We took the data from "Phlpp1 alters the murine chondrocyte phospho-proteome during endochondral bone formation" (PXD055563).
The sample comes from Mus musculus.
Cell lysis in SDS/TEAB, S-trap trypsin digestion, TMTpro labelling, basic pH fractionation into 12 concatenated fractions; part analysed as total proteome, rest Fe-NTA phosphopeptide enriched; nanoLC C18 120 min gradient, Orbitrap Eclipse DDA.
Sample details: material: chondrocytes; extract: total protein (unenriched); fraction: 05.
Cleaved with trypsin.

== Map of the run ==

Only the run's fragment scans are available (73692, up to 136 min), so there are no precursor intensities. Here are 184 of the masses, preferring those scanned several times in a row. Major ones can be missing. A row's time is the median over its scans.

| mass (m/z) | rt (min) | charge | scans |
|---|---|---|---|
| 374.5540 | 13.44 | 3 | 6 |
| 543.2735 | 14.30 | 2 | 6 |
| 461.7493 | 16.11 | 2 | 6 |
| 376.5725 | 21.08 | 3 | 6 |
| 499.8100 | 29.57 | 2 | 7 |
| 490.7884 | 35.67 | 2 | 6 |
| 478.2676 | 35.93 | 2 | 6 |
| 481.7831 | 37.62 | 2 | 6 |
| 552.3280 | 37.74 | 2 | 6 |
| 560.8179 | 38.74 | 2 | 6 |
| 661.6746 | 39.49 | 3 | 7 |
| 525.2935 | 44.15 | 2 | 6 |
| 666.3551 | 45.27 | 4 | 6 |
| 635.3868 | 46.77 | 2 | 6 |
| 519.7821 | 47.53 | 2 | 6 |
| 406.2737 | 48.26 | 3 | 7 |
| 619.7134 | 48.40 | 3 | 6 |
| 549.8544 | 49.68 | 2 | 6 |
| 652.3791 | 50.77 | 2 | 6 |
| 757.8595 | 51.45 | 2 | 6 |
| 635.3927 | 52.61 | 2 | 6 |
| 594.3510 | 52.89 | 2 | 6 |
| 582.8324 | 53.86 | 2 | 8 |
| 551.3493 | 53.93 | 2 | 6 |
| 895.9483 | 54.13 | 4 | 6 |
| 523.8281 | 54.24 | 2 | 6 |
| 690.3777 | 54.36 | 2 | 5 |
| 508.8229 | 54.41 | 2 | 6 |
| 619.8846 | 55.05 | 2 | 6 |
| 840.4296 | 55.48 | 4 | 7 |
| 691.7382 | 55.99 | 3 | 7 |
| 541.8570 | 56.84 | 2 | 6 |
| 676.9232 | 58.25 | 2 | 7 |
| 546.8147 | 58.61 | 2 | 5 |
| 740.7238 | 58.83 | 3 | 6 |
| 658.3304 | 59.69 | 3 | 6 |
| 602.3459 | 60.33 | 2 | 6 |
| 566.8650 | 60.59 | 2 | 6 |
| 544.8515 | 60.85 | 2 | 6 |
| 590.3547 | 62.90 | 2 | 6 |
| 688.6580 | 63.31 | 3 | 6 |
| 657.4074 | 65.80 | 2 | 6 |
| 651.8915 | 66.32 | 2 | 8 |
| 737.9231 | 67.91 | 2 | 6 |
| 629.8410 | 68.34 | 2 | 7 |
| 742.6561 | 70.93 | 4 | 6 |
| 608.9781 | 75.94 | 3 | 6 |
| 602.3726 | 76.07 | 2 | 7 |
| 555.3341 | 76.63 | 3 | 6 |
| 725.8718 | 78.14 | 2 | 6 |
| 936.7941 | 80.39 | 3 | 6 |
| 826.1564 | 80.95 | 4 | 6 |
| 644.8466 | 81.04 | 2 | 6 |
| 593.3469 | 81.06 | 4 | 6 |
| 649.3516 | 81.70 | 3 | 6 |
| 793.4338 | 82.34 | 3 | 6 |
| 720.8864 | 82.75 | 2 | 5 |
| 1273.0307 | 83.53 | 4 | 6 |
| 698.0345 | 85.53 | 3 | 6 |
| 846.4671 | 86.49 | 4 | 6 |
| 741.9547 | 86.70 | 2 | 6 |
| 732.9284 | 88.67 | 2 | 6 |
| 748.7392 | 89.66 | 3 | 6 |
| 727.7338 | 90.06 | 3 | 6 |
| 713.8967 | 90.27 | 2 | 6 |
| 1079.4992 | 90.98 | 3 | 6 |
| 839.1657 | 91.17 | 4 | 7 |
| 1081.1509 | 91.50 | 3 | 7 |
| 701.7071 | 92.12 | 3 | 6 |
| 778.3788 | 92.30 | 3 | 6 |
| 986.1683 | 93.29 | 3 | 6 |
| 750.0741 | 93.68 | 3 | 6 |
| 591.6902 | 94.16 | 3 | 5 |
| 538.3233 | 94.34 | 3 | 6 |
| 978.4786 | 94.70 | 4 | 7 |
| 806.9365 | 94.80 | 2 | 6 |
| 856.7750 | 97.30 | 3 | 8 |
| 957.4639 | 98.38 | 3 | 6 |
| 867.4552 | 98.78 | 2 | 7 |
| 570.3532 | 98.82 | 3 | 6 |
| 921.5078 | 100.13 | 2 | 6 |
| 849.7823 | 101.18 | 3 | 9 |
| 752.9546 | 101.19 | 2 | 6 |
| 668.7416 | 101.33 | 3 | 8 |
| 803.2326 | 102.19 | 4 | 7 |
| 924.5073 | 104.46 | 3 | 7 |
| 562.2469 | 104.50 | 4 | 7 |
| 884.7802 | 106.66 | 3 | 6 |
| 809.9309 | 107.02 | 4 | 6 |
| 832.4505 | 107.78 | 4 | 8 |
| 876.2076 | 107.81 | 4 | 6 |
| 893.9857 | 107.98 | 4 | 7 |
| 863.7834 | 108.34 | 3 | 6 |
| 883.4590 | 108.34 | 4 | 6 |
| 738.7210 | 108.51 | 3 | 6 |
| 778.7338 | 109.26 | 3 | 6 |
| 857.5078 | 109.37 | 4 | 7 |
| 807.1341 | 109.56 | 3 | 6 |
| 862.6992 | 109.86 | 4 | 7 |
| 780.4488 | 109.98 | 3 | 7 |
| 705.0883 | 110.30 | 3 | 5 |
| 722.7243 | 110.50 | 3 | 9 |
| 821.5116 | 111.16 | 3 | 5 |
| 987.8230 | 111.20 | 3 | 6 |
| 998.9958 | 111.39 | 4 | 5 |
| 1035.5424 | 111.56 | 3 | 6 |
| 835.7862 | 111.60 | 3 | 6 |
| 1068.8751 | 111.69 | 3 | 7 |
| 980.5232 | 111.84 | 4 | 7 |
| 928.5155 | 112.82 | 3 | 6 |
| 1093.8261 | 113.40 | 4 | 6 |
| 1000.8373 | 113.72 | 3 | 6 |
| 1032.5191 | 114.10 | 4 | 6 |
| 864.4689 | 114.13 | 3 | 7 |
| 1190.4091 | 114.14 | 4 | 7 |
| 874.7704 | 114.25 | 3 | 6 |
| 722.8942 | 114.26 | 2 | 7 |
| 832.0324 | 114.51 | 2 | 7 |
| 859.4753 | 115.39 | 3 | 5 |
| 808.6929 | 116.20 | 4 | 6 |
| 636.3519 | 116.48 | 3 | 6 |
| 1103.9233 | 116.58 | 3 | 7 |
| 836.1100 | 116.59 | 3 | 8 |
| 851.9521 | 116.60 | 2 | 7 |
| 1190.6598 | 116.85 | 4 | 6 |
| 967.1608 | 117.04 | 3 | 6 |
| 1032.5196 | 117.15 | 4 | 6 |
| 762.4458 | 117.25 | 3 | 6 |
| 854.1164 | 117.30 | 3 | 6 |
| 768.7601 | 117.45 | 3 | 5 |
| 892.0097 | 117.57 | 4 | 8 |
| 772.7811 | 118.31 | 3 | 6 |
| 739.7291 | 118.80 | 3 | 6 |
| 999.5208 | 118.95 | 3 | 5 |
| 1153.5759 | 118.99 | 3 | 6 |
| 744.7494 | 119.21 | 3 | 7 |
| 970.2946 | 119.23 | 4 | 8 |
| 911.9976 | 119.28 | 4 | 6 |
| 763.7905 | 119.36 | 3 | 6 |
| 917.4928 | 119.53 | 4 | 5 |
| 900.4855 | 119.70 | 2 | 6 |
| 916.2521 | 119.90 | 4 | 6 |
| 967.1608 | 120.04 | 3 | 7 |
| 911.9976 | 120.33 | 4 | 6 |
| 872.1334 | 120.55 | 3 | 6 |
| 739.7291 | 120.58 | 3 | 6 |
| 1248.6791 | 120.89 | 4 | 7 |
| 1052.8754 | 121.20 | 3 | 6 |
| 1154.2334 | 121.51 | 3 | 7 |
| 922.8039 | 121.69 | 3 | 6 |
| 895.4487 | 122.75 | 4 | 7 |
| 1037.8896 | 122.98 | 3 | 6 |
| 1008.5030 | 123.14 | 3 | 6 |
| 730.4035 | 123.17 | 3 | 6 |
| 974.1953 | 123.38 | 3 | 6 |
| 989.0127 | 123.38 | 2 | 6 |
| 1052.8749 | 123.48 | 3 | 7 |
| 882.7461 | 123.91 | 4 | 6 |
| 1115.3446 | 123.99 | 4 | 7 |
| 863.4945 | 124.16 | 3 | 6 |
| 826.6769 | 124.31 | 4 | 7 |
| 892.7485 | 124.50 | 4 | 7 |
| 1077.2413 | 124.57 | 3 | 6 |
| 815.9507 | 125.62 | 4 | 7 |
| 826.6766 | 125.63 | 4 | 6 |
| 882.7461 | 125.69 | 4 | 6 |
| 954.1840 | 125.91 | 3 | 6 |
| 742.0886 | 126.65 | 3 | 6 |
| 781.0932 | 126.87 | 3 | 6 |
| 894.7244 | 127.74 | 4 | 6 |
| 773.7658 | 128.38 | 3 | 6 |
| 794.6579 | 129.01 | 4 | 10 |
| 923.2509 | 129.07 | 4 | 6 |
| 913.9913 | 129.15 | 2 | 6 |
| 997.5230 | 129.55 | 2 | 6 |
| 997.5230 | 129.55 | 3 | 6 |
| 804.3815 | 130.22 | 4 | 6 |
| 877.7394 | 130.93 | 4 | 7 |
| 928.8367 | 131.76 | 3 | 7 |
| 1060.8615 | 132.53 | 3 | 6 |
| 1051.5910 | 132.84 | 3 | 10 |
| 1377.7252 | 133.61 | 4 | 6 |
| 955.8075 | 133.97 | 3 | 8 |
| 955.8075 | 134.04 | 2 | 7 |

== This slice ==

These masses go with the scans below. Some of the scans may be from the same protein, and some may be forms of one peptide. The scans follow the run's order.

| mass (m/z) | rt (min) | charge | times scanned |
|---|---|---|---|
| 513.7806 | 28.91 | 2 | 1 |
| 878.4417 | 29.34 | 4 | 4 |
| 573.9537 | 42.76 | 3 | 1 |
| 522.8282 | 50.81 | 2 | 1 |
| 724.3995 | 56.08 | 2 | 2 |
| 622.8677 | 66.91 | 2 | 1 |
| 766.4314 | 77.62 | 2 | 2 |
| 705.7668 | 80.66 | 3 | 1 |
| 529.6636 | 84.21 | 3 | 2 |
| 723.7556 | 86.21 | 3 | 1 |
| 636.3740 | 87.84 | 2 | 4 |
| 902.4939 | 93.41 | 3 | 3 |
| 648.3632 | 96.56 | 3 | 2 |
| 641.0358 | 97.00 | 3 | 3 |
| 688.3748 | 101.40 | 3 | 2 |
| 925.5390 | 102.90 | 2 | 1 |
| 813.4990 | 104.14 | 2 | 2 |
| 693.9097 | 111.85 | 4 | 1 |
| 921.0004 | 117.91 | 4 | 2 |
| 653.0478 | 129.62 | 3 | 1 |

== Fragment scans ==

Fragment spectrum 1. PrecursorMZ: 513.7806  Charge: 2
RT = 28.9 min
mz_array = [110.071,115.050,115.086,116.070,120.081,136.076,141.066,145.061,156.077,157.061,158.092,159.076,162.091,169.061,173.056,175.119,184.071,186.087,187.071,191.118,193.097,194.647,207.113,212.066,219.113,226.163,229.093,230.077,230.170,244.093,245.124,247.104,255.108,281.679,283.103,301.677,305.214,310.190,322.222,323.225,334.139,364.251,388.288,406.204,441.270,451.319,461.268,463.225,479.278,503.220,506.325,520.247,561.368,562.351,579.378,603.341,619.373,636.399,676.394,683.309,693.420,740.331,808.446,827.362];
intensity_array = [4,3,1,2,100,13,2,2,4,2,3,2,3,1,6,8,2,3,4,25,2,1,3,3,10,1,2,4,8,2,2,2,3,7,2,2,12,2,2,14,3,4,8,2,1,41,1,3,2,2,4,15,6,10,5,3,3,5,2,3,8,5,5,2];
What each peak is: [(451.319, "y1 +K[+304.2071]"), (579.378, "y2 +Q"), (636.399, "y3 +G"), (693.420, "y4 +G"), (808.446, "y5 +D"), (219.113, "b2 +FA"), (334.139, "b3 +D"), (561.368, "y2-H2O"), (562.351, "y2-NH3"), (619.373, "y3-NH3"), (676.394, "y4-NH3"), (191.118, "a2"), (115.050, "int(GG)"), (145.061, "int(DG-CO)"), (158.092, "int(GQ-CO)"), (159.076, "int(AD-CO)"), (173.056, "int(DG)"), (186.087, "int(GQ)"), (187.071, "int(AD)"), (230.077, "int(DGG)"), (244.093, "int(ADG)"), (120.081, "imm(F)"), (305.214, "cleaved tag")]
Interpretation: FADGGQK[+304.2071] (confidence 0.98)
Source protein: RNA-binding motif, single-stranded-interacting protein 1 (Rbms1, Q91W59) (or a close relative)

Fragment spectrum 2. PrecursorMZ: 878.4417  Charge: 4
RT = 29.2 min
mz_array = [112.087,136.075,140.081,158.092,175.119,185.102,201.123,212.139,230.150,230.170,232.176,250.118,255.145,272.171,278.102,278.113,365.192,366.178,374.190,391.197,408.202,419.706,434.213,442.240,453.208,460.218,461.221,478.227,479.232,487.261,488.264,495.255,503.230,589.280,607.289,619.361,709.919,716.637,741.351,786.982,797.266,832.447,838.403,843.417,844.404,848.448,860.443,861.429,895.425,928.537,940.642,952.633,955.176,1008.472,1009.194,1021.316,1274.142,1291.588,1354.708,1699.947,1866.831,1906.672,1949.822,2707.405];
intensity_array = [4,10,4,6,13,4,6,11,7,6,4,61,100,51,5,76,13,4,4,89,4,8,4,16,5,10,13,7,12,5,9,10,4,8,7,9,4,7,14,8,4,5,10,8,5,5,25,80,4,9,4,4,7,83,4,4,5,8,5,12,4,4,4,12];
What each peak is: none
Interpretation: no reliable match

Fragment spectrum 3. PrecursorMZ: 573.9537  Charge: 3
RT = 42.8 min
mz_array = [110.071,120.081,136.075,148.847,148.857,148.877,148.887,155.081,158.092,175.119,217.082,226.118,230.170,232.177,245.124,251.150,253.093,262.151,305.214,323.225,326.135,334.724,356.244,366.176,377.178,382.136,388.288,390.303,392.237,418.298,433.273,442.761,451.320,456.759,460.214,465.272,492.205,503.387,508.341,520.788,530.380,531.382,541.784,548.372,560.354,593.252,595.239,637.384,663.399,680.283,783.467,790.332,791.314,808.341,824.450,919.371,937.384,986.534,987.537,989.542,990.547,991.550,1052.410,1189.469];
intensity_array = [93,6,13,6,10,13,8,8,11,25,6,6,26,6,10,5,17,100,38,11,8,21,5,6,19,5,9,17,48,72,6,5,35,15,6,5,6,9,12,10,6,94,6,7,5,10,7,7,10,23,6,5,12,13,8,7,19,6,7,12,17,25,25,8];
What each peak is: [(175.119, "y1 +R"), (262.151, "y2 +S"), (377.178, "y3 +D"), (492.205, "y4 +D"), (593.252, "y5 +T"), (680.283, "y6 +S"), (808.341, "y7 +Q"), (937.384, "y8 +E"), (1052.410, "y9 +D"), (1189.469, "y10 +H"), (595.239, "y10(2+)"), (418.298, "b1 +[+304.2071]-L"), (531.382, "b2 +L"), (334.724, "b3(2+) +H"), (783.467, "b4 +D"), (392.237, "b4(2+)"), (456.759, "b5(2+) +E"), (520.788, "b6(2+) +Q"), (158.092, "y1-NH3"), (245.124, "y2-NH3"), (790.332, "y7-H2O"), (791.314, "y7-NH3"), (919.371, "y8-H2O"), (390.303, "a1"), (503.387, "a2"), (217.082, "int(TD)"), (251.150, "int(LH)"), (253.093, "int(HD)"), (366.176, "int(LHD)"), (382.136, "int(HDE)"), (110.071, "imm(H)"), (305.214, "cleaved tag")]
Interpretation: [+304.2071]-LLHDEQSTDDSR (confidence 0.99)
Source protein: Girdin (Ccdc88a, Q5SNZ0)

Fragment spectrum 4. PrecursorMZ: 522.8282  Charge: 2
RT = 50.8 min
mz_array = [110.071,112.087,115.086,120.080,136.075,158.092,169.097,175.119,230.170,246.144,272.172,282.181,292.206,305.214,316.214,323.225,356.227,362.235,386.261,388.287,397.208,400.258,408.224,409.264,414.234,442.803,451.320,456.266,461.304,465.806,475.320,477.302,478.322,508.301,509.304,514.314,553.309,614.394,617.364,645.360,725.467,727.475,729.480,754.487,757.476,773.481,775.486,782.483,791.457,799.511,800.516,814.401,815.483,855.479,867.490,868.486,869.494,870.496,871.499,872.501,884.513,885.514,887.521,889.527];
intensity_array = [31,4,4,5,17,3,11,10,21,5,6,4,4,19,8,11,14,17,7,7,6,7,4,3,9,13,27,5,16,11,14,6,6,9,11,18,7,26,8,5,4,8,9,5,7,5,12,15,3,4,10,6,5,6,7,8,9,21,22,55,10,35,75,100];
What each peak is: [(175.119, "y1 +R"), (272.172, "y2 +P"), (362.235, "b1 +[+304.2071]-G"), (475.320, "b2 +L"), (773.481, "b5 +QAV"), (158.092, "y1-NH3"), (553.309, "y5-NH3"), (514.314, "p-NH3(2+)"), (112.087, "imm(R-NH3)"), (305.214, "cleaved tag")]
Interpretation: [+304.2071]-GLQAVPR (confidence 0.40)
Source protein: Chondroadherin-like protein (Chadl, E9Q7T7), if the peptide is right

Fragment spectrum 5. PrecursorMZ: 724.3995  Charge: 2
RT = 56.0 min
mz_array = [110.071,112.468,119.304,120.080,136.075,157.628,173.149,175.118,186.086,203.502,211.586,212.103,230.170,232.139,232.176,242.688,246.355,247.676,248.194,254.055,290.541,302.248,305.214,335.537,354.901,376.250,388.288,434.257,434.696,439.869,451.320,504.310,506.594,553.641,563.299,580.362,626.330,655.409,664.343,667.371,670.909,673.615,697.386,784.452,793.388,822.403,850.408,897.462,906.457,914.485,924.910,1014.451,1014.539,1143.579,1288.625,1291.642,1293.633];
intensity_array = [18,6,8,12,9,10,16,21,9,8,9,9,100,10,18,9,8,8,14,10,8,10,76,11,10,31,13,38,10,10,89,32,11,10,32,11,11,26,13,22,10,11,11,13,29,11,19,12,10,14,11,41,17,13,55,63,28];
What each peak is: [(451.320, "y1 +K[+304.2071]"), (655.409, "y3 +GF"), (784.452, "y4 +E"), (1014.539, "y6 +ET"), (434.257, "b1 +[+304.2071]-E"), (563.299, "b2 +E"), (664.343, "b3 +T"), (793.388, "b4 +E"), (850.408, "b5 +G"), (120.080, "imm(F)"), (305.214, "cleaved tag")]
Interpretation: [+304.2071]-EETEGFK[+304.2071] (confidence 0.99)
Source protein: Parafibromin (Cdc73, Q8JZM7)

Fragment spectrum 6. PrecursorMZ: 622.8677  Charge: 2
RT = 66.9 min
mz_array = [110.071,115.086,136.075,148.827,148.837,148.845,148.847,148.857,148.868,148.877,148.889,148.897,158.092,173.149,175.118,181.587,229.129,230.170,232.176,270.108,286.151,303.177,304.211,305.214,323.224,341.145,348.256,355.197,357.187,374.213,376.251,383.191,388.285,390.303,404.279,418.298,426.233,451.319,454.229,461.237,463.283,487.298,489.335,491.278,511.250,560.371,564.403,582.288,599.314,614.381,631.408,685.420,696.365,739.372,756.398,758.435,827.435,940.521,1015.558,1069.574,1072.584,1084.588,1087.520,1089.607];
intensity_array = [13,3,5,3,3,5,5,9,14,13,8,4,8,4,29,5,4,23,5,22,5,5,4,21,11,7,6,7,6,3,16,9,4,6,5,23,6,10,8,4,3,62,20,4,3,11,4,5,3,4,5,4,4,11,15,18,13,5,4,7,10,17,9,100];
What each peak is: [(175.118, "y1 +R"), (303.177, "y3 +GA"), (374.213, "y4 +A"), (487.298, "y5 +L"), (756.398, "y8 +PGD"), (827.435, "y9 +A"), (418.298, "b1 +[+304.2071]-L"), (489.335, "b2 +A"), (758.435, "b5 +PGD"), (158.092, "y1-NH3"), (229.129, "y2-NH3"), (286.151, "y3-NH3"), (357.187, "y4-NH3"), (739.372, "y8-NH3"), (390.303, "a1"), (270.108, "int(PGD)"), (341.145, "int(APGD)"), (383.191, "int(PGDL)"), (454.229, "int(PGDLA)"), (511.250, "int(PGDLAG)"), (305.214, "cleaved tag")]
Interpretation: [+304.2071]-LAPGDLAGAR (confidence 0.99)
Source protein: Chondroadherin-like protein (Chadl, E9Q7T7)

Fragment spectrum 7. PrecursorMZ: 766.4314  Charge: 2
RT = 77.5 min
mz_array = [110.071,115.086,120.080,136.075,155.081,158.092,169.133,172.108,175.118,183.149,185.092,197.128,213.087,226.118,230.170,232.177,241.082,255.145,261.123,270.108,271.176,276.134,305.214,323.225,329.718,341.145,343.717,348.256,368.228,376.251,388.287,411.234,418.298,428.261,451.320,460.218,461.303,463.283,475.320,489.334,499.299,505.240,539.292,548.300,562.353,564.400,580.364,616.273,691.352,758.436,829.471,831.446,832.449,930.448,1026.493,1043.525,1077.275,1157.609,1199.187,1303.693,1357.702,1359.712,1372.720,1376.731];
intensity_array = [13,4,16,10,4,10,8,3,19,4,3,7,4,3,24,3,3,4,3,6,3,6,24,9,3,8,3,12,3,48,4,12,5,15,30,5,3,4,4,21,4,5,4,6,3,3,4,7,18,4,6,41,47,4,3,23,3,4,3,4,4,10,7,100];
What each peak is: [(175.118, "y1 +R"), (428.261, "y4 +PVG"), (831.446, "y8"), (1043.525, "y10 +PD"), (376.251, "b1 +[+304.2071]-A"), (489.334, "b2 +L"), (758.436, "b5 +PDG"), (829.471, "b6 +A"), (158.092, "y1-NH3"), (411.234, "y4-NH3"), (539.292, "y5-NH3"), (1026.493, "y10-NH3"), (348.256, "a1"), (270.108, "int(PDG)"), (276.134, "int(GAF)"), (341.145, "int(PDGA)"), (616.273, "int(PDGAFQ)"), (120.080, "imm(F)"), (305.214, "cleaved tag")]
Interpretation: [+304.2071]-ALPDGAFQPVGR (confidence 0.99)
Source protein: Chondroadherin-like protein (Chadl, E9Q7T7)

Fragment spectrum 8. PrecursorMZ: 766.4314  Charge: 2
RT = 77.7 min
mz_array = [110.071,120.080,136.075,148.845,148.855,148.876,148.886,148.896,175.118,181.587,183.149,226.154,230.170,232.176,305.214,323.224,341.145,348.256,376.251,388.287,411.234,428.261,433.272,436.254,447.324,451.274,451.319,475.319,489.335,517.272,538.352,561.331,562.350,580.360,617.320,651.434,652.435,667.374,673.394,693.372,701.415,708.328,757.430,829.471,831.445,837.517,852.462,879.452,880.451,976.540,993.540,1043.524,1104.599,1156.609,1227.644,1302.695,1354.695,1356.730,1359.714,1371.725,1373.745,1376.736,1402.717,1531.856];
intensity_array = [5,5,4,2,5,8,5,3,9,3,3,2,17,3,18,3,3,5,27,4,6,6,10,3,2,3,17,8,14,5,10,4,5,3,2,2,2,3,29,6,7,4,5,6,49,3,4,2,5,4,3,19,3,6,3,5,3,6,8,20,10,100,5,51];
The same precursor as scan 7 and at about the same time. Recurring here: that scan's b1, b2, b6, y1, y4, y8 and y10.
What each peak is: [(175.118, "y1 +R"), (428.261, "y4 +PVG"), (831.445, "y8"), (1043.524, "y10 +PD"), (1156.609, "y11 +L"), (376.251, "b1 +[+304.2071]-A"), (489.335, "b2 +L"), (701.415, "b4 +PD"), (829.471, "b6 +GA"), (976.540, "b7 +F"), (1104.599, "b8 +Q"), (411.234, "y4-NH3"), (348.256, "a1"), (757.430, "p-H2O(2+)"), (1531.856, "p"), (341.145, "int(PDGA)"), (120.080, "imm(F)"), (305.214, "cleaved tag")]
Interpretation: [+304.2071]-ALPDGAFQPVGR (confidence 0.99)
Source protein: Chondroadherin-like protein (Chadl, E9Q7T7)

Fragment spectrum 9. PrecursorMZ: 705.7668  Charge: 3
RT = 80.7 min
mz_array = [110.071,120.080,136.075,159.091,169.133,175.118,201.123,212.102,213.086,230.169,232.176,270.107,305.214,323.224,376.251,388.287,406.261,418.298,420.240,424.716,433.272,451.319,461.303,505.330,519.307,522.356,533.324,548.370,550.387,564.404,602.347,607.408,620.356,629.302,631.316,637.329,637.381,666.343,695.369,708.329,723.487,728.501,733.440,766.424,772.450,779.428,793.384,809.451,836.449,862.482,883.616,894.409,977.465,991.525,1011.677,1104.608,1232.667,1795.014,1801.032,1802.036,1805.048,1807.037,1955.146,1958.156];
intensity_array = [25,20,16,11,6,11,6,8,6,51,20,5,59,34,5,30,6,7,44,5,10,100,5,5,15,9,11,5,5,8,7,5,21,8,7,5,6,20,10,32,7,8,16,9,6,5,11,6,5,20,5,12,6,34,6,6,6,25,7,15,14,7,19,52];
What each peak is: [(451.319, "y1 +K[+304.2071]"), (883.616, "y2 +K[+304.2071]"), (1011.677, "y3 +Q"), (420.240, "b1 +[+304.2071]-D"), (533.324, "b2 +L"), (620.356, "b3 +S"), (733.440, "b4 +L"), (862.482, "b5 +E"), (991.525, "b6 +E"), (1104.608, "b7 +I"), (1232.667, "b8 +Q"), (602.347, "b3-H2O"), (505.330, "a2"), (305.214, "cleaved tag")]
Interpretation: [+304.2071]-DLSLEEIQK[+304.2071]K[+304.2071] (confidence 0.99)
Source protein: Stathmin (Stmn1, P54227) (or a close relative)

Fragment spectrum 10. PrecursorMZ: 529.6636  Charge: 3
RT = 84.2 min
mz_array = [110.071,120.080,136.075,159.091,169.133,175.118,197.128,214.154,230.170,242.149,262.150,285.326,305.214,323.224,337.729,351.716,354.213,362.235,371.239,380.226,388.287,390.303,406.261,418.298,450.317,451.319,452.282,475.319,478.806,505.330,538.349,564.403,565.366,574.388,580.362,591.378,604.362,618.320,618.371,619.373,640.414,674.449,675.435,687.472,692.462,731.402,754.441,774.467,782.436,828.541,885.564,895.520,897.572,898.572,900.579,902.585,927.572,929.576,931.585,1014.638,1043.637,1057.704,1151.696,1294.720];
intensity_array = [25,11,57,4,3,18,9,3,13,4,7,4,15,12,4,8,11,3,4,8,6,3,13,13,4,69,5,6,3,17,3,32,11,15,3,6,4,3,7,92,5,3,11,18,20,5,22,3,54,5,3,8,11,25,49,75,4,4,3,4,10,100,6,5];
What each peak is: [(451.319, "y1 +K[+304.2071]"), (564.403, "y2 +L"), (692.462, "y3 +Q"), (406.261, "b1 +[+304.2071]-T"), (505.330, "b2 +V"), (619.373, "b3 +N"), (782.436, "b4 +Y"), (895.520, "b5 +I"), (674.449, "y3-H2O"), (675.435, "y3-NH3"), (591.378, "a3"), (754.441, "a4"), (136.075, "imm(Y)"), (305.214, "cleaved tag")]
Interpretation: [+304.2071]-TVNYIQLK[+304.2071] (confidence 0.99)
Source protein: Twinfilin-2 (Twf2, Q9Z0P5)

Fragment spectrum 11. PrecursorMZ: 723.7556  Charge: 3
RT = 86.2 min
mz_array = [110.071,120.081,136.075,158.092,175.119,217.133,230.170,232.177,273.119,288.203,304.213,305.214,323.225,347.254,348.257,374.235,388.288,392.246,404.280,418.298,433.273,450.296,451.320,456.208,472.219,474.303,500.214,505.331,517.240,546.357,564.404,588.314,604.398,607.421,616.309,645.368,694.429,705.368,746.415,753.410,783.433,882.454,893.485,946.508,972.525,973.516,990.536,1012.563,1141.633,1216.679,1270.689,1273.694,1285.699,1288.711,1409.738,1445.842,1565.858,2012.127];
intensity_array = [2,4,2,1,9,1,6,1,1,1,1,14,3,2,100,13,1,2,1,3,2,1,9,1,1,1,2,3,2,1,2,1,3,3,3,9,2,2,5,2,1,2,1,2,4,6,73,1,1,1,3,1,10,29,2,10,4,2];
What each peak is: [(175.119, "y1 +R"), (607.421, "y2 +K[+304.2071]"), (304.213, "y2(2+)"), (1565.858, "y12"), (783.433, "y12(2+)"), (418.298, "b1 +[+304.2071]-L"), (505.331, "b2 +S"), (604.398, "b3 +V"), (158.092, "y1-NH3"), (120.081, "imm(F)"), (305.214, "cleaved tag")]
Interpretation: [+304.2071]-LSVPSGFSVTAPDK[+304.2071]R (confidence 0.90)
Source protein: Anion exchange protein 2 (Slc4a2, P13808)

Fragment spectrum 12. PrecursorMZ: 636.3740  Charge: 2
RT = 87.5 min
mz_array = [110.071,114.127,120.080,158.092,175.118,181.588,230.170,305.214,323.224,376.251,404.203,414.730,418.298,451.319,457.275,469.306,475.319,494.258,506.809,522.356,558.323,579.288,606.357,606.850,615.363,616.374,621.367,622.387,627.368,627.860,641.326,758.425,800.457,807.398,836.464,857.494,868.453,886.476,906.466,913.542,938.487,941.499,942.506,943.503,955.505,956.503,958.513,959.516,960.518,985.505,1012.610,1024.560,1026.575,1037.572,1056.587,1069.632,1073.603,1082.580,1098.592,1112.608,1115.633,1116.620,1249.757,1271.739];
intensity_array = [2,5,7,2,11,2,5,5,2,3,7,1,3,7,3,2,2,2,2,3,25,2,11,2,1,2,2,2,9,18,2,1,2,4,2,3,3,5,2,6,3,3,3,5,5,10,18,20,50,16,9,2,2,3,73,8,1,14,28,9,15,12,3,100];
What each peak is: none
Interpretation: unassigned

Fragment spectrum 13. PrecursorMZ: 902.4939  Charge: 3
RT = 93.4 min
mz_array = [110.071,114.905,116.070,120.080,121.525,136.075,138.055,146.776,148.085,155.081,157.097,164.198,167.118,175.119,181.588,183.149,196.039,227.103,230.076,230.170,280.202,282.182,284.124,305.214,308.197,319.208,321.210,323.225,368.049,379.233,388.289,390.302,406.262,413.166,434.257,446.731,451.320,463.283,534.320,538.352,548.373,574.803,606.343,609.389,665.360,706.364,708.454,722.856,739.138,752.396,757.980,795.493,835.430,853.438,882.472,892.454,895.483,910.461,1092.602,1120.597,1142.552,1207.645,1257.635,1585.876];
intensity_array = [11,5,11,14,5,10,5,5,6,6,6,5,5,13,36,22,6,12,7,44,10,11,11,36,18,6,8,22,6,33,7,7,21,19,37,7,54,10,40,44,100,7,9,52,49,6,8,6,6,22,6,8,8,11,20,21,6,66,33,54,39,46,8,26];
What each peak is: [(451.320, "y1 +K[+304.2071]"), (538.352, "y2 +S"), (609.389, "y3 +A"), (708.454, "y4 +V"), (795.493, "y5 +S"), (1207.645, "y9"), (1585.876, "y13"), (406.262, "b1 +[+304.2071]-T"), (463.283, "b2 +G"), (534.320, "b3 +A"), (665.360, "b4 +M"), (752.396, "b5 +S"), (853.438, "b6 +T"), (910.461, "b7 +G"), (1120.597, "b9 +PL"), (835.430, "b6-H2O"), (892.454, "b7-H2O"), (882.472, "a7"), (1092.602, "a9"), (155.081, "int(GP)"), (227.103, "int(PE)"), (282.182, "int(PLA)"), (284.124, "int(PEG)"), (308.197, "int(PLP)"), (379.233, "int(PPLA)"), (413.166, "int(PEGE)"), (305.214, "cleaved tag")]
Interpretation: [+304.2071]-TGAMSTGPLPPLAPEGESVASK[+304.2071] (confidence 0.99)
Source protein: Latent-transforming growth factor beta-binding protein 3 (Ltbp3, Q61810)

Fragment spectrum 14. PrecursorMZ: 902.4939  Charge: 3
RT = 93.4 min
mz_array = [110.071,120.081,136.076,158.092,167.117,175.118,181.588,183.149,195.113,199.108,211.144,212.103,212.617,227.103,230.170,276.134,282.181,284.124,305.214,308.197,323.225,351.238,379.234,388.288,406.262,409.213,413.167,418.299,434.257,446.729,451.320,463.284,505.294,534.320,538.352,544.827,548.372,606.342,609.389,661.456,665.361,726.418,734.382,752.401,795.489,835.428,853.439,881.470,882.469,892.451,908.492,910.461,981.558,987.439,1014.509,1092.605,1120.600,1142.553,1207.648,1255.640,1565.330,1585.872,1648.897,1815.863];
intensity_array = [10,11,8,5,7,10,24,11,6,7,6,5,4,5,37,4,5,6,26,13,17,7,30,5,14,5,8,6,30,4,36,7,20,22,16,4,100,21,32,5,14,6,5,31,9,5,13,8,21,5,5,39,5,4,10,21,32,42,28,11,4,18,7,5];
The same precursor as scan 13 and at about the same time. Shared peaks include that scan's b7, b9, y1, y2, y3, y5, y9 and y13.
What each peak is: [(451.320, "y1 +K[+304.2071]"), (538.352, "y2 +S"), (609.389, "y3 +A"), (795.489, "y5 +SV"), (981.558, "y7 +GE"), (1207.648, "y9 +PE"), (1585.872, "y13"), (406.262, "b1 +[+304.2071]-T"), (463.284, "b2 +G"), (534.320, "b3 +A"), (665.361, "b4 +M"), (853.439, "b6 +ST"), (910.461, "b7 +G"), (1120.600, "b9 +PL"), (734.382, "b5-H2O"), (835.428, "b6-H2O"), (892.451, "b7-H2O"), (882.469, "a7"), (1092.605, "a9"), (282.181, "int(PLA)"), (284.124, "int(PEG)"), (308.197, "int(PLP)"), (379.234, "int(PPLA)"), (413.167, "int(PEGE)"), (305.214, "cleaved tag")]
Interpretation: [+304.2071]-TGAMSTGPLPPLAPEGESVASK[+304.2071] (confidence 0.99)
Source protein: Latent-transforming growth factor beta-binding protein 3 (Ltbp3, Q61810)

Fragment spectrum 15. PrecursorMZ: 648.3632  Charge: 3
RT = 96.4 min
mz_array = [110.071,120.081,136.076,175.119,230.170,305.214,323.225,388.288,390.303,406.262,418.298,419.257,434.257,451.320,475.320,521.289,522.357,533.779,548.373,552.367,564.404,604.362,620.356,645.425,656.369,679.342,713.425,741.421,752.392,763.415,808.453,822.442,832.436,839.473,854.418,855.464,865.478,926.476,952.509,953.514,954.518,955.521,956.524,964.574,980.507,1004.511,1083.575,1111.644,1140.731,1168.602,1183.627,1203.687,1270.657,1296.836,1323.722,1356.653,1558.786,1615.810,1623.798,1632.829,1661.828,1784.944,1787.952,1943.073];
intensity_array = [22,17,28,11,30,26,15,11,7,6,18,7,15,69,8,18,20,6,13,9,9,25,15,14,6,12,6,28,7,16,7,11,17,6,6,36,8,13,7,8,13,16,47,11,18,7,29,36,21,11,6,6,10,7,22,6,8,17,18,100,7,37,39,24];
What each peak is: none
Interpretation: unidentified

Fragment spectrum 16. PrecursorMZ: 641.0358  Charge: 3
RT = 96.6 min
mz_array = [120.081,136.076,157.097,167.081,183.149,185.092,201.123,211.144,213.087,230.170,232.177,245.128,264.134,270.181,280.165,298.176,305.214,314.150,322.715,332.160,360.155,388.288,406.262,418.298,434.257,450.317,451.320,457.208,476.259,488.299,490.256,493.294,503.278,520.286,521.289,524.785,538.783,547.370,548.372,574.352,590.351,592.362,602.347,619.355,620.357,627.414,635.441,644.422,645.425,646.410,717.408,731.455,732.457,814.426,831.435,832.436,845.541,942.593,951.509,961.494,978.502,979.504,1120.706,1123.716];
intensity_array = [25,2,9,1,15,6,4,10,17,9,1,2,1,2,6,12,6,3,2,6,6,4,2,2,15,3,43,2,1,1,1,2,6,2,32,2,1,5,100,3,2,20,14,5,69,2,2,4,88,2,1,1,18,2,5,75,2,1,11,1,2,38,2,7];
What each peak is: [(451.320, "y1 +K[+304.2071]"), (548.372, "y2 +P"), (645.425, "y3 +P"), (732.457, "y4 +S"), (845.541, "y5 +L"), (942.593, "y6 +P"), (434.257, "b1 +[+304.2071]-E"), (521.289, "b2 +S"), (620.357, "b3 +V"), (717.408, "b4 +P"), (832.436, "b5 +D"), (979.504, "b6 +F"), (627.414, "y3-H2O"), (503.278, "b2-H2O"), (602.347, "b3-H2O"), (814.426, "b5-H2O"), (961.494, "b6-H2O"), (406.262, "a1"), (493.294, "a2"), (592.362, "a3"), (951.509, "a6"), (157.097, "int(SP-CO)"), (167.081, "int(SP-H2O)"), (183.149, "int(PL-CO)"), (185.092, "int(SP)"), (201.123, "int(LS)"), (211.144, "int(PL)"), (213.087, "int(PD)"), (245.128, "int(FP)"), (280.165, "int(PLS-H2O)"), (298.176, "int(PLS)"), (360.155, "int(PDF)"), (457.208, "int(PDFP)"), (120.081, "imm(F)"), (305.214, "cleaved tag")]
Interpretation: [+304.2071]-ESVPDFPLSPPK[+304.2071] (confidence 0.99)
Source protein: Stathmin (Stmn1, P54227)

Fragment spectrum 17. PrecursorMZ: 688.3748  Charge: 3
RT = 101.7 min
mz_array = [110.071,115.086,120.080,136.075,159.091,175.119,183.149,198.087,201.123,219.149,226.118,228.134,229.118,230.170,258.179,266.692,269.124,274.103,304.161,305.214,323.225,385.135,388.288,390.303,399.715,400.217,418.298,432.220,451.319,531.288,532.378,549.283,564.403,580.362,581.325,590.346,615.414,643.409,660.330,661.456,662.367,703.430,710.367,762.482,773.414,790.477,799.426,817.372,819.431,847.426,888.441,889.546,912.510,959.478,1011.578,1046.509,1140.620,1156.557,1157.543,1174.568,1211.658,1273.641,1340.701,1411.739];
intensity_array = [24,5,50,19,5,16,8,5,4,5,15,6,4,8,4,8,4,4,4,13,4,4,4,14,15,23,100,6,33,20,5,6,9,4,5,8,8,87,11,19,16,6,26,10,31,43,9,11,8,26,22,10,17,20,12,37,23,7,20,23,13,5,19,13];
What each peak is: [(175.119, "y1 +R"), (304.161, "y2 +E"), (432.220, "y3 +Q"), (531.288, "y4 +V"), (660.330, "y5 +E"), (773.414, "y6 +L"), (888.441, "y7 +D"), (959.478, "y8 +A"), (1046.509, "y9 +S"), (1174.568, "y10 +Q"), (1273.641, "y11 +V"), (418.298, "b1 +[+304.2071]-L"), (643.409, "b3 +PQ"), (790.477, "b4 +F"), (889.546, "b5 +V"), (1156.557, "y10-H2O"), (1157.543, "y10-NH3"), (390.303, "a1"), (615.414, "a3"), (762.482, "a4"), (201.123, "int(DL-CO)"), (226.118, "int(PQ)"), (228.134, "int(VQ)"), (229.118, "int(DL)"), (274.103, "int(SAD)"), (120.080, "imm(F)"), (305.214, "cleaved tag")]
Interpretation: [+304.2071]-LPQFVQSADLEVQER (confidence 0.99)
Source protein: AP-3 complex subunit delta-1 (Ap3d1, O54774)

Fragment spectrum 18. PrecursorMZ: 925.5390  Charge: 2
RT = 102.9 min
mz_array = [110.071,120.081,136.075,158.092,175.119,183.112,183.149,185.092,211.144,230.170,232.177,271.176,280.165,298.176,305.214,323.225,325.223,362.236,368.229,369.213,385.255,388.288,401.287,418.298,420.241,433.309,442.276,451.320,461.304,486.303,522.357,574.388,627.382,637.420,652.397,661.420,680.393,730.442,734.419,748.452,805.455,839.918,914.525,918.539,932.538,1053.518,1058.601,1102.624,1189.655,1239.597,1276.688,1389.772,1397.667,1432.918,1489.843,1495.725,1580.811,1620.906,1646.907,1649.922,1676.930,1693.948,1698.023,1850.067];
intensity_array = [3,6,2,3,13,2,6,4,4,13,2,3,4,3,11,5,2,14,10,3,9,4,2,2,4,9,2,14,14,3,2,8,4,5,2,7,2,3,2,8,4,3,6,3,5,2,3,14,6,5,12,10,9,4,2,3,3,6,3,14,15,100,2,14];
What each peak is: [(175.119, "y1 +R"), (385.255, "y3 +PI"), (486.303, "y4 +T"), (734.419, "y6 +FT"), (805.455, "y7 +A"), (918.539, "y8 +L"), (1102.624, "y10 +PS"), (1189.655, "y11 +S"), (1276.688, "y12 +S"), (1389.772, "y13 +L"), (362.236, "b1 +[+304.2071]-G"), (461.304, "b2 +V"), (574.388, "b3 +L"), (661.420, "b4 +S"), (748.452, "b5 +S"), (932.538, "b7 +PS"), (158.092, "y1-NH3"), (271.176, "y2-NH3"), (368.229, "y3-NH3"), (730.442, "b5-H2O"), (914.525, "b7-H2O"), (433.309, "a2"), (1850.067, "p"), (280.165, "int(PSL-H2O)"), (298.176, "int(PSL)"), (369.213, "int(PSLA)"), (120.081, "imm(F)"), (305.214, "cleaved tag")]
Interpretation: [+304.2071]-GVLSSPSLAFTTPIR (confidence 0.99)
Source protein: Nucleoporin NUP35 (Nup35, Q8R4R6)

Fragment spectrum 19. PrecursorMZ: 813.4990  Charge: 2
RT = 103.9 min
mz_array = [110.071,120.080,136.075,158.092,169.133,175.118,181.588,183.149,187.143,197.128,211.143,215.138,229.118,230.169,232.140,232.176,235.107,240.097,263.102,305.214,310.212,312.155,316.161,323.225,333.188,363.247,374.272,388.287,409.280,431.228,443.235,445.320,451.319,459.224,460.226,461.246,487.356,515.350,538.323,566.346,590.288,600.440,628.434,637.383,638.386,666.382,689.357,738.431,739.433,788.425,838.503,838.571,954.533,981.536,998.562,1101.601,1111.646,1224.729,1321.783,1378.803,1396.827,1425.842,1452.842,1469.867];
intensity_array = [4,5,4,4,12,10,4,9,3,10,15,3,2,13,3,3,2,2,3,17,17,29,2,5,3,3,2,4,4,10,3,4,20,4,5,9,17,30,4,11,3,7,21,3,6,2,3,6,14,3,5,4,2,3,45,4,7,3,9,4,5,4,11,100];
What each peak is: [(175.118, "y1 +R"), (232.140, "y2 +G"), (333.188, "y3 +T"), (461.246, "y4 +Q"), (590.288, "y5 +E"), (689.357, "y6 +V"), (788.425, "y7 +V"), (998.562, "y9 +PI"), (1111.646, "y10 +I"), (1224.729, "y11 +L"), (515.350, "b2 +[+304.2071]-PL"), (628.434, "b3 +I"), (838.571, "b5 +PI"), (158.092, "y1-NH3"), (316.161, "y3-NH3"), (443.235, "y4-H2O"), (981.536, "y9-NH3"), (374.272, "a1"), (487.356, "a2"), (600.440, "a3"), (310.212, "int(PIV)"), (409.280, "int(PIVV)"), (538.323, "int(PIVVE)"), (666.382, "int(PIVVEQ)"), (305.214, "cleaved tag")]
Interpretation: [+304.2071]-PLIPIVVEQTGR (confidence 0.99)
Source protein: ATP-dependent Clp protease proteolytic subunit, mitochondrial (Clpp, O88696)

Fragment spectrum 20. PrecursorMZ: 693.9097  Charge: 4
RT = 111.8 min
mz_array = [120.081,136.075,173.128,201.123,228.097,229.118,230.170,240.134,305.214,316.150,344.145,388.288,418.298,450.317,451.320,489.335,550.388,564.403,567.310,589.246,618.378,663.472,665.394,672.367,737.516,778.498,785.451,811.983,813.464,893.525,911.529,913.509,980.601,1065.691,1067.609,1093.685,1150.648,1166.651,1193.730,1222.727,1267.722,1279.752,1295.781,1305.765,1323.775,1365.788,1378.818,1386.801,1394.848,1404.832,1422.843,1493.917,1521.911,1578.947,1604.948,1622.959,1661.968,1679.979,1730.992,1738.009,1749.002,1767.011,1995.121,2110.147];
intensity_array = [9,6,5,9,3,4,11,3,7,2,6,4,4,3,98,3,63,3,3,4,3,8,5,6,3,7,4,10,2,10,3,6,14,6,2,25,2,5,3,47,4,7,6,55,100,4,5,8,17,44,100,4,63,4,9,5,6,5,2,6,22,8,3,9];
What each peak is: [(451.320, "y1 +K[+304.2071]"), (550.388, "y2 +V"), (663.472, "y3 +L"), (778.498, "y4 +D"), (893.525, "y5 +D"), (737.516, "b1 +[+304.2071]-K[+304.2071]"), (980.601, "b3 +EN"), (1093.685, "b4 +I"), (1222.727, "b5 +E"), (1323.775, "b6 +T"), (1422.843, "b7 +V"), (1521.911, "b8 +V"), (1622.959, "b9 +T"), (811.983, "b9(2+)"), (1679.979, "b10 +G"), (1767.011, "b11 +S"), (1995.121, "b13 +LD"), (2110.147, "b14 +D"), (1305.765, "b6-H2O"), (1404.832, "b7-H2O"), (1604.948, "b9-H2O"), (1661.968, "b10-H2O"), (1749.002, "b11-H2O"), (1065.691, "a4"), (1295.781, "a6"), (1394.848, "a7"), (1493.917, "a8"), (173.128, "int(TV-CO)"), (201.123, "int(TV)"), (229.118, "int(LD)"), (316.150, "int(SLD)"), (344.145, "int(LDD)"), (305.214, "cleaved tag")]
Interpretation: [+304.2071]-K[+304.2071]ENIETVVTGSLDDLVK[+304.2071] (confidence 0.99)
Source protein: Superkiller complex protein 8 (Skic8, Q9ERF3)

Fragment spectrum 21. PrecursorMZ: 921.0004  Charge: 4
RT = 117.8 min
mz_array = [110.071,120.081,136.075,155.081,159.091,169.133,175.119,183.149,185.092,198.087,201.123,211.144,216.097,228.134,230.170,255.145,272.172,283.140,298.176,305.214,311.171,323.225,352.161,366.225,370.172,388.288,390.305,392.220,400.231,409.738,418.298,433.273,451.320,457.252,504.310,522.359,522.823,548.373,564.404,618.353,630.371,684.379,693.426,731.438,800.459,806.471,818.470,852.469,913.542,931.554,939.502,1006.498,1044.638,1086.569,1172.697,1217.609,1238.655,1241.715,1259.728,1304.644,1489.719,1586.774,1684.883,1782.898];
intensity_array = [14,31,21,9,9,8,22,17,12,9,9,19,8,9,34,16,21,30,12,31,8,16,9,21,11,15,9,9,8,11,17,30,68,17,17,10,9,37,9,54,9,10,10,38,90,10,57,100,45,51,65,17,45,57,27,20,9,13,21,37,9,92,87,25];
What each peak is: [(175.119, "y1 +R"), (272.172, "y2 +P"), (400.231, "y3 +Q"), (457.252, "y4 +G"), (684.379, "y6 +NI"), (852.469, "y8 +PA"), (939.502, "y9 +S"), (1086.569, "y10 +F"), (1217.609, "y11 +M"), (1304.644, "y12 +S"), (1489.719, "y14 +GQ"), (1586.774, "y15 +P"), (1782.898, "y17 +PV"), (433.273, "b1 +[+304.2071]-Q"), (504.310, "b2 +A"), (618.353, "b3 +N"), (731.438, "b4 +I"), (818.470, "b5 +S"), (931.554, "b6 +L"), (1044.638, "b7 +L"), (1172.697, "b8 +Q"), (1259.728, "b9 +S"), (255.145, "y2-NH3"), (800.459, "b5-H2O"), (913.542, "b6-H2O"), (1241.715, "b9-H2O"), (155.081, "int(PG)"), (183.149, "int(PL-CO)"), (185.092, "int(SP)"), (198.087, "int(QS-H2O)"), (201.123, "int(IS)"), (211.144, "int(PL)"), (216.097, "int(QS)"), (228.134, "int(NI)"), (283.140, "int(PGQ)"), (298.176, "int(SPL)"), (370.172, "int(PGQS)"), (120.081, "imm(F)"), (305.214, "cleaved tag")]
Interpretation: [+304.2071]-QANISLLQSPLVGATTPVPGQSMFSPANIGQPR (confidence 0.99)
Source protein: Nucleoporin NUP35 (Nup35, Q8R4R6)

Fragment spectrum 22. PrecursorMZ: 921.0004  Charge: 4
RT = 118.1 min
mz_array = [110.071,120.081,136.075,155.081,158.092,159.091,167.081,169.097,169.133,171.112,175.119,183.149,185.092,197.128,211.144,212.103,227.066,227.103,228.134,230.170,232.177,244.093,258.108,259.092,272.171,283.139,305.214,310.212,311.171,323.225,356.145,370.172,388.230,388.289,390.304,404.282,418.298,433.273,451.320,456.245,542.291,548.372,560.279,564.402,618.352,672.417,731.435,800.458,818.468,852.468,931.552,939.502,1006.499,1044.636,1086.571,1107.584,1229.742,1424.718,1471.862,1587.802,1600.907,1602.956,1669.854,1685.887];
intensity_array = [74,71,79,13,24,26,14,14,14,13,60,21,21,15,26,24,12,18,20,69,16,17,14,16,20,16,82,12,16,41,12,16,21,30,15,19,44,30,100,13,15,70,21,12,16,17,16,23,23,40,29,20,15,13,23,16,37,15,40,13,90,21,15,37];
The same precursor as scan 21 and at about the same time. Shared peaks include scan 21's b5, b6, b7, y1, y2, y8, y9 and y10.
What each peak is: [(175.119, "y1 +R"), (272.171, "y2 +P"), (852.468, "y8"), (939.502, "y9 +S"), (1086.571, "y10 +F"), (433.273, "b1 +[+304.2071]-Q"), (618.352, "b3 +AN"), (731.435, "b4 +I"), (818.468, "b5 +S"), (931.552, "b6 +L"), (1044.636, "b7 +L"), (158.092, "y1-NH3"), (800.458, "b5-H2O"), (228.134, "int(VGA)"), (283.139, "int(PGQ)"), (310.212, "int(PLV)"), (370.172, "int(PGQS)"), (120.081, "imm(F)"), (305.214, "cleaved tag")]
Interpretation: [+304.2071]-QANISLLQSPLVGATTPVPGQSMFSPANIGQPR (confidence 0.90)
Source protein: Nucleoporin NUP35 (Nup35, Q8R4R6)

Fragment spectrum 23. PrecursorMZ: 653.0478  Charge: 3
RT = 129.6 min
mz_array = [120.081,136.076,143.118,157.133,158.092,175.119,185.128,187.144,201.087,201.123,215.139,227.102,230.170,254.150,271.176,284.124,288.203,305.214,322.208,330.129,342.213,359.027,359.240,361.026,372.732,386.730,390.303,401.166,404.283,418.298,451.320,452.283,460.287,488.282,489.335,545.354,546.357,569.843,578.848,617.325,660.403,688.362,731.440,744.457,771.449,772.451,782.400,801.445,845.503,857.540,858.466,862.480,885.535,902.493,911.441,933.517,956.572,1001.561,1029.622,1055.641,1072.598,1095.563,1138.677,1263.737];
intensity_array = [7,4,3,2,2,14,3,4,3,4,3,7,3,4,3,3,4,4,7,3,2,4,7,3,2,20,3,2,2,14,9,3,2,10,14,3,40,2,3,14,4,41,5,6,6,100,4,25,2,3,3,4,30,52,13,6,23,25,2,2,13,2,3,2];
What each peak is: [(175.119, "y1 +R"), (288.203, "y2 +L"), (359.240, "y3 +A"), (488.282, "y4 +E"), (617.325, "y5 +E"), (688.362, "y6 +A"), (801.445, "y7 +L"), (902.493, "y8 +T"), (1001.561, "y9 +V"), (1072.598, "y10 +A"), (418.298, "b1 +[+304.2071]-L"), (489.335, "b2 +A"), (546.357, "b3 +G"), (772.451, "b5 +PE"), (885.535, "b6 +L"), (956.572, "b7 +A"), (1055.641, "b8 +V"), (158.092, "y1-NH3"), (271.176, "y2-NH3"), (342.213, "y3-NH3"), (1138.677, "b9-H2O"), (390.303, "a1"), (744.457, "a5"), (857.540, "a6"), (157.133, "int(LA-CO)"), (185.128, "int(LA)"), (187.144, "int(TL-CO)"), (201.087, "int(AE)"), (201.123, "int(VT)"), (215.139, "int(TL)"), (227.102, "int(PE)"), (284.124, "int(GPE)"), (330.129, "int(AEE)"), (401.166, "int(AEEA)"), (305.214, "cleaved tag")]
Interpretation: [+304.2071]-LAGPELAVTLAEEALR (confidence 0.99)
Source protein: tRNA (guanosine(18)-2'-O)-methyltransferase TARBP1 (Tarbp1, E9Q368)

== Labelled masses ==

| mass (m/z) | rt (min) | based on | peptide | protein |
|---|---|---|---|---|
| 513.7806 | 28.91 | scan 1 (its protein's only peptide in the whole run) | FADGGQK[+304.2071] | Rbms1 (or a close relative) (rests on one peptide) |
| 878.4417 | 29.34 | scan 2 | unknown | - |
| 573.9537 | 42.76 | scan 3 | [+304.2071]-LLHDEQSTDDSR | Ccdc88a |
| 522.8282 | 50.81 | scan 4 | [+304.2071]-GLQAVPR (only a guess) | Chadl, if the peptide is right |
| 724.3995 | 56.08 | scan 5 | [+304.2071]-EETEGFK[+304.2071] | Cdc73 |
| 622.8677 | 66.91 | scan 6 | [+304.2071]-LAPGDLAGAR | Chadl |
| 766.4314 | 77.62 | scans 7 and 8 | [+304.2071]-ALPDGAFQPVGR | Chadl |
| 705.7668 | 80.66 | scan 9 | [+304.2071]-DLSLEEIQK[+304.2071]K[+304.2071] | Stmn1 (or a close relative) |
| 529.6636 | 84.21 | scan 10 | [+304.2071]-TVNYIQLK[+304.2071] | Twf2 |
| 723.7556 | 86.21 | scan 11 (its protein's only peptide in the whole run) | [+304.2071]-LSVPSGFSVTAPDK[+304.2071]R | Slc4a2 (rests on one peptide) |
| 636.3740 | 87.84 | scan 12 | unknown | - |
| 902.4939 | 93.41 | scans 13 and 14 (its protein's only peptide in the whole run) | [+304.2071]-TGAMSTGPLPPLAPEGESVASK[+304.2071] | Ltbp3 (rests on one peptide) |
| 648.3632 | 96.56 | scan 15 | unknown | - |
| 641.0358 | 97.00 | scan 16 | [+304.2071]-ESVPDFPLSPPK[+304.2071] | Stmn1 |
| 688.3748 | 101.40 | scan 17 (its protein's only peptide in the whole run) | [+304.2071]-LPQFVQSADLEVQER | Ap3d1 (rests on one peptide) |
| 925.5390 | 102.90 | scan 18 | [+304.2071]-GVLSSPSLAFTTPIR | Nup35 |
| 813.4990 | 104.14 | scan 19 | [+304.2071]-PLIPIVVEQTGR | Clpp |
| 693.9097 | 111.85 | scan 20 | [+304.2071]-K[+304.2071]ENIETVVTGSLDDLVK[+304.2071] | Skic8 |
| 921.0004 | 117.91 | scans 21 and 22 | [+304.2071]-QANISLLQSPLVGATTPVPGQSMFSPANIGQPR | Nup35 |
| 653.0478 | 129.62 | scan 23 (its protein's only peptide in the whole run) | [+304.2071]-LAGPELAVTLAEEALR | Tarbp1 (rests on one peptide) |

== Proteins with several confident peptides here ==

- Scans 6, 7 and 8: 2 peptides of Chondroadherin-like protein (Chadl, E9Q7T7). These scans cover residues 535-544 and 606-617 of its 748 residues. Scan 4 may belong here too.
- Scans 9 and 16: 2 peptides of Stathmin (Stmn1, P54227). These scans cover residues 30-41 and 44-53 of its 149 residues. 1 of the peptides could also come from a close relative.
- Scans 18, 21 and 22: 2 peptides of Nucleoporin NUP35 (Nup35, Q8R4R6). These scans cover residues 113-145 and 254-268 of its 325 residues.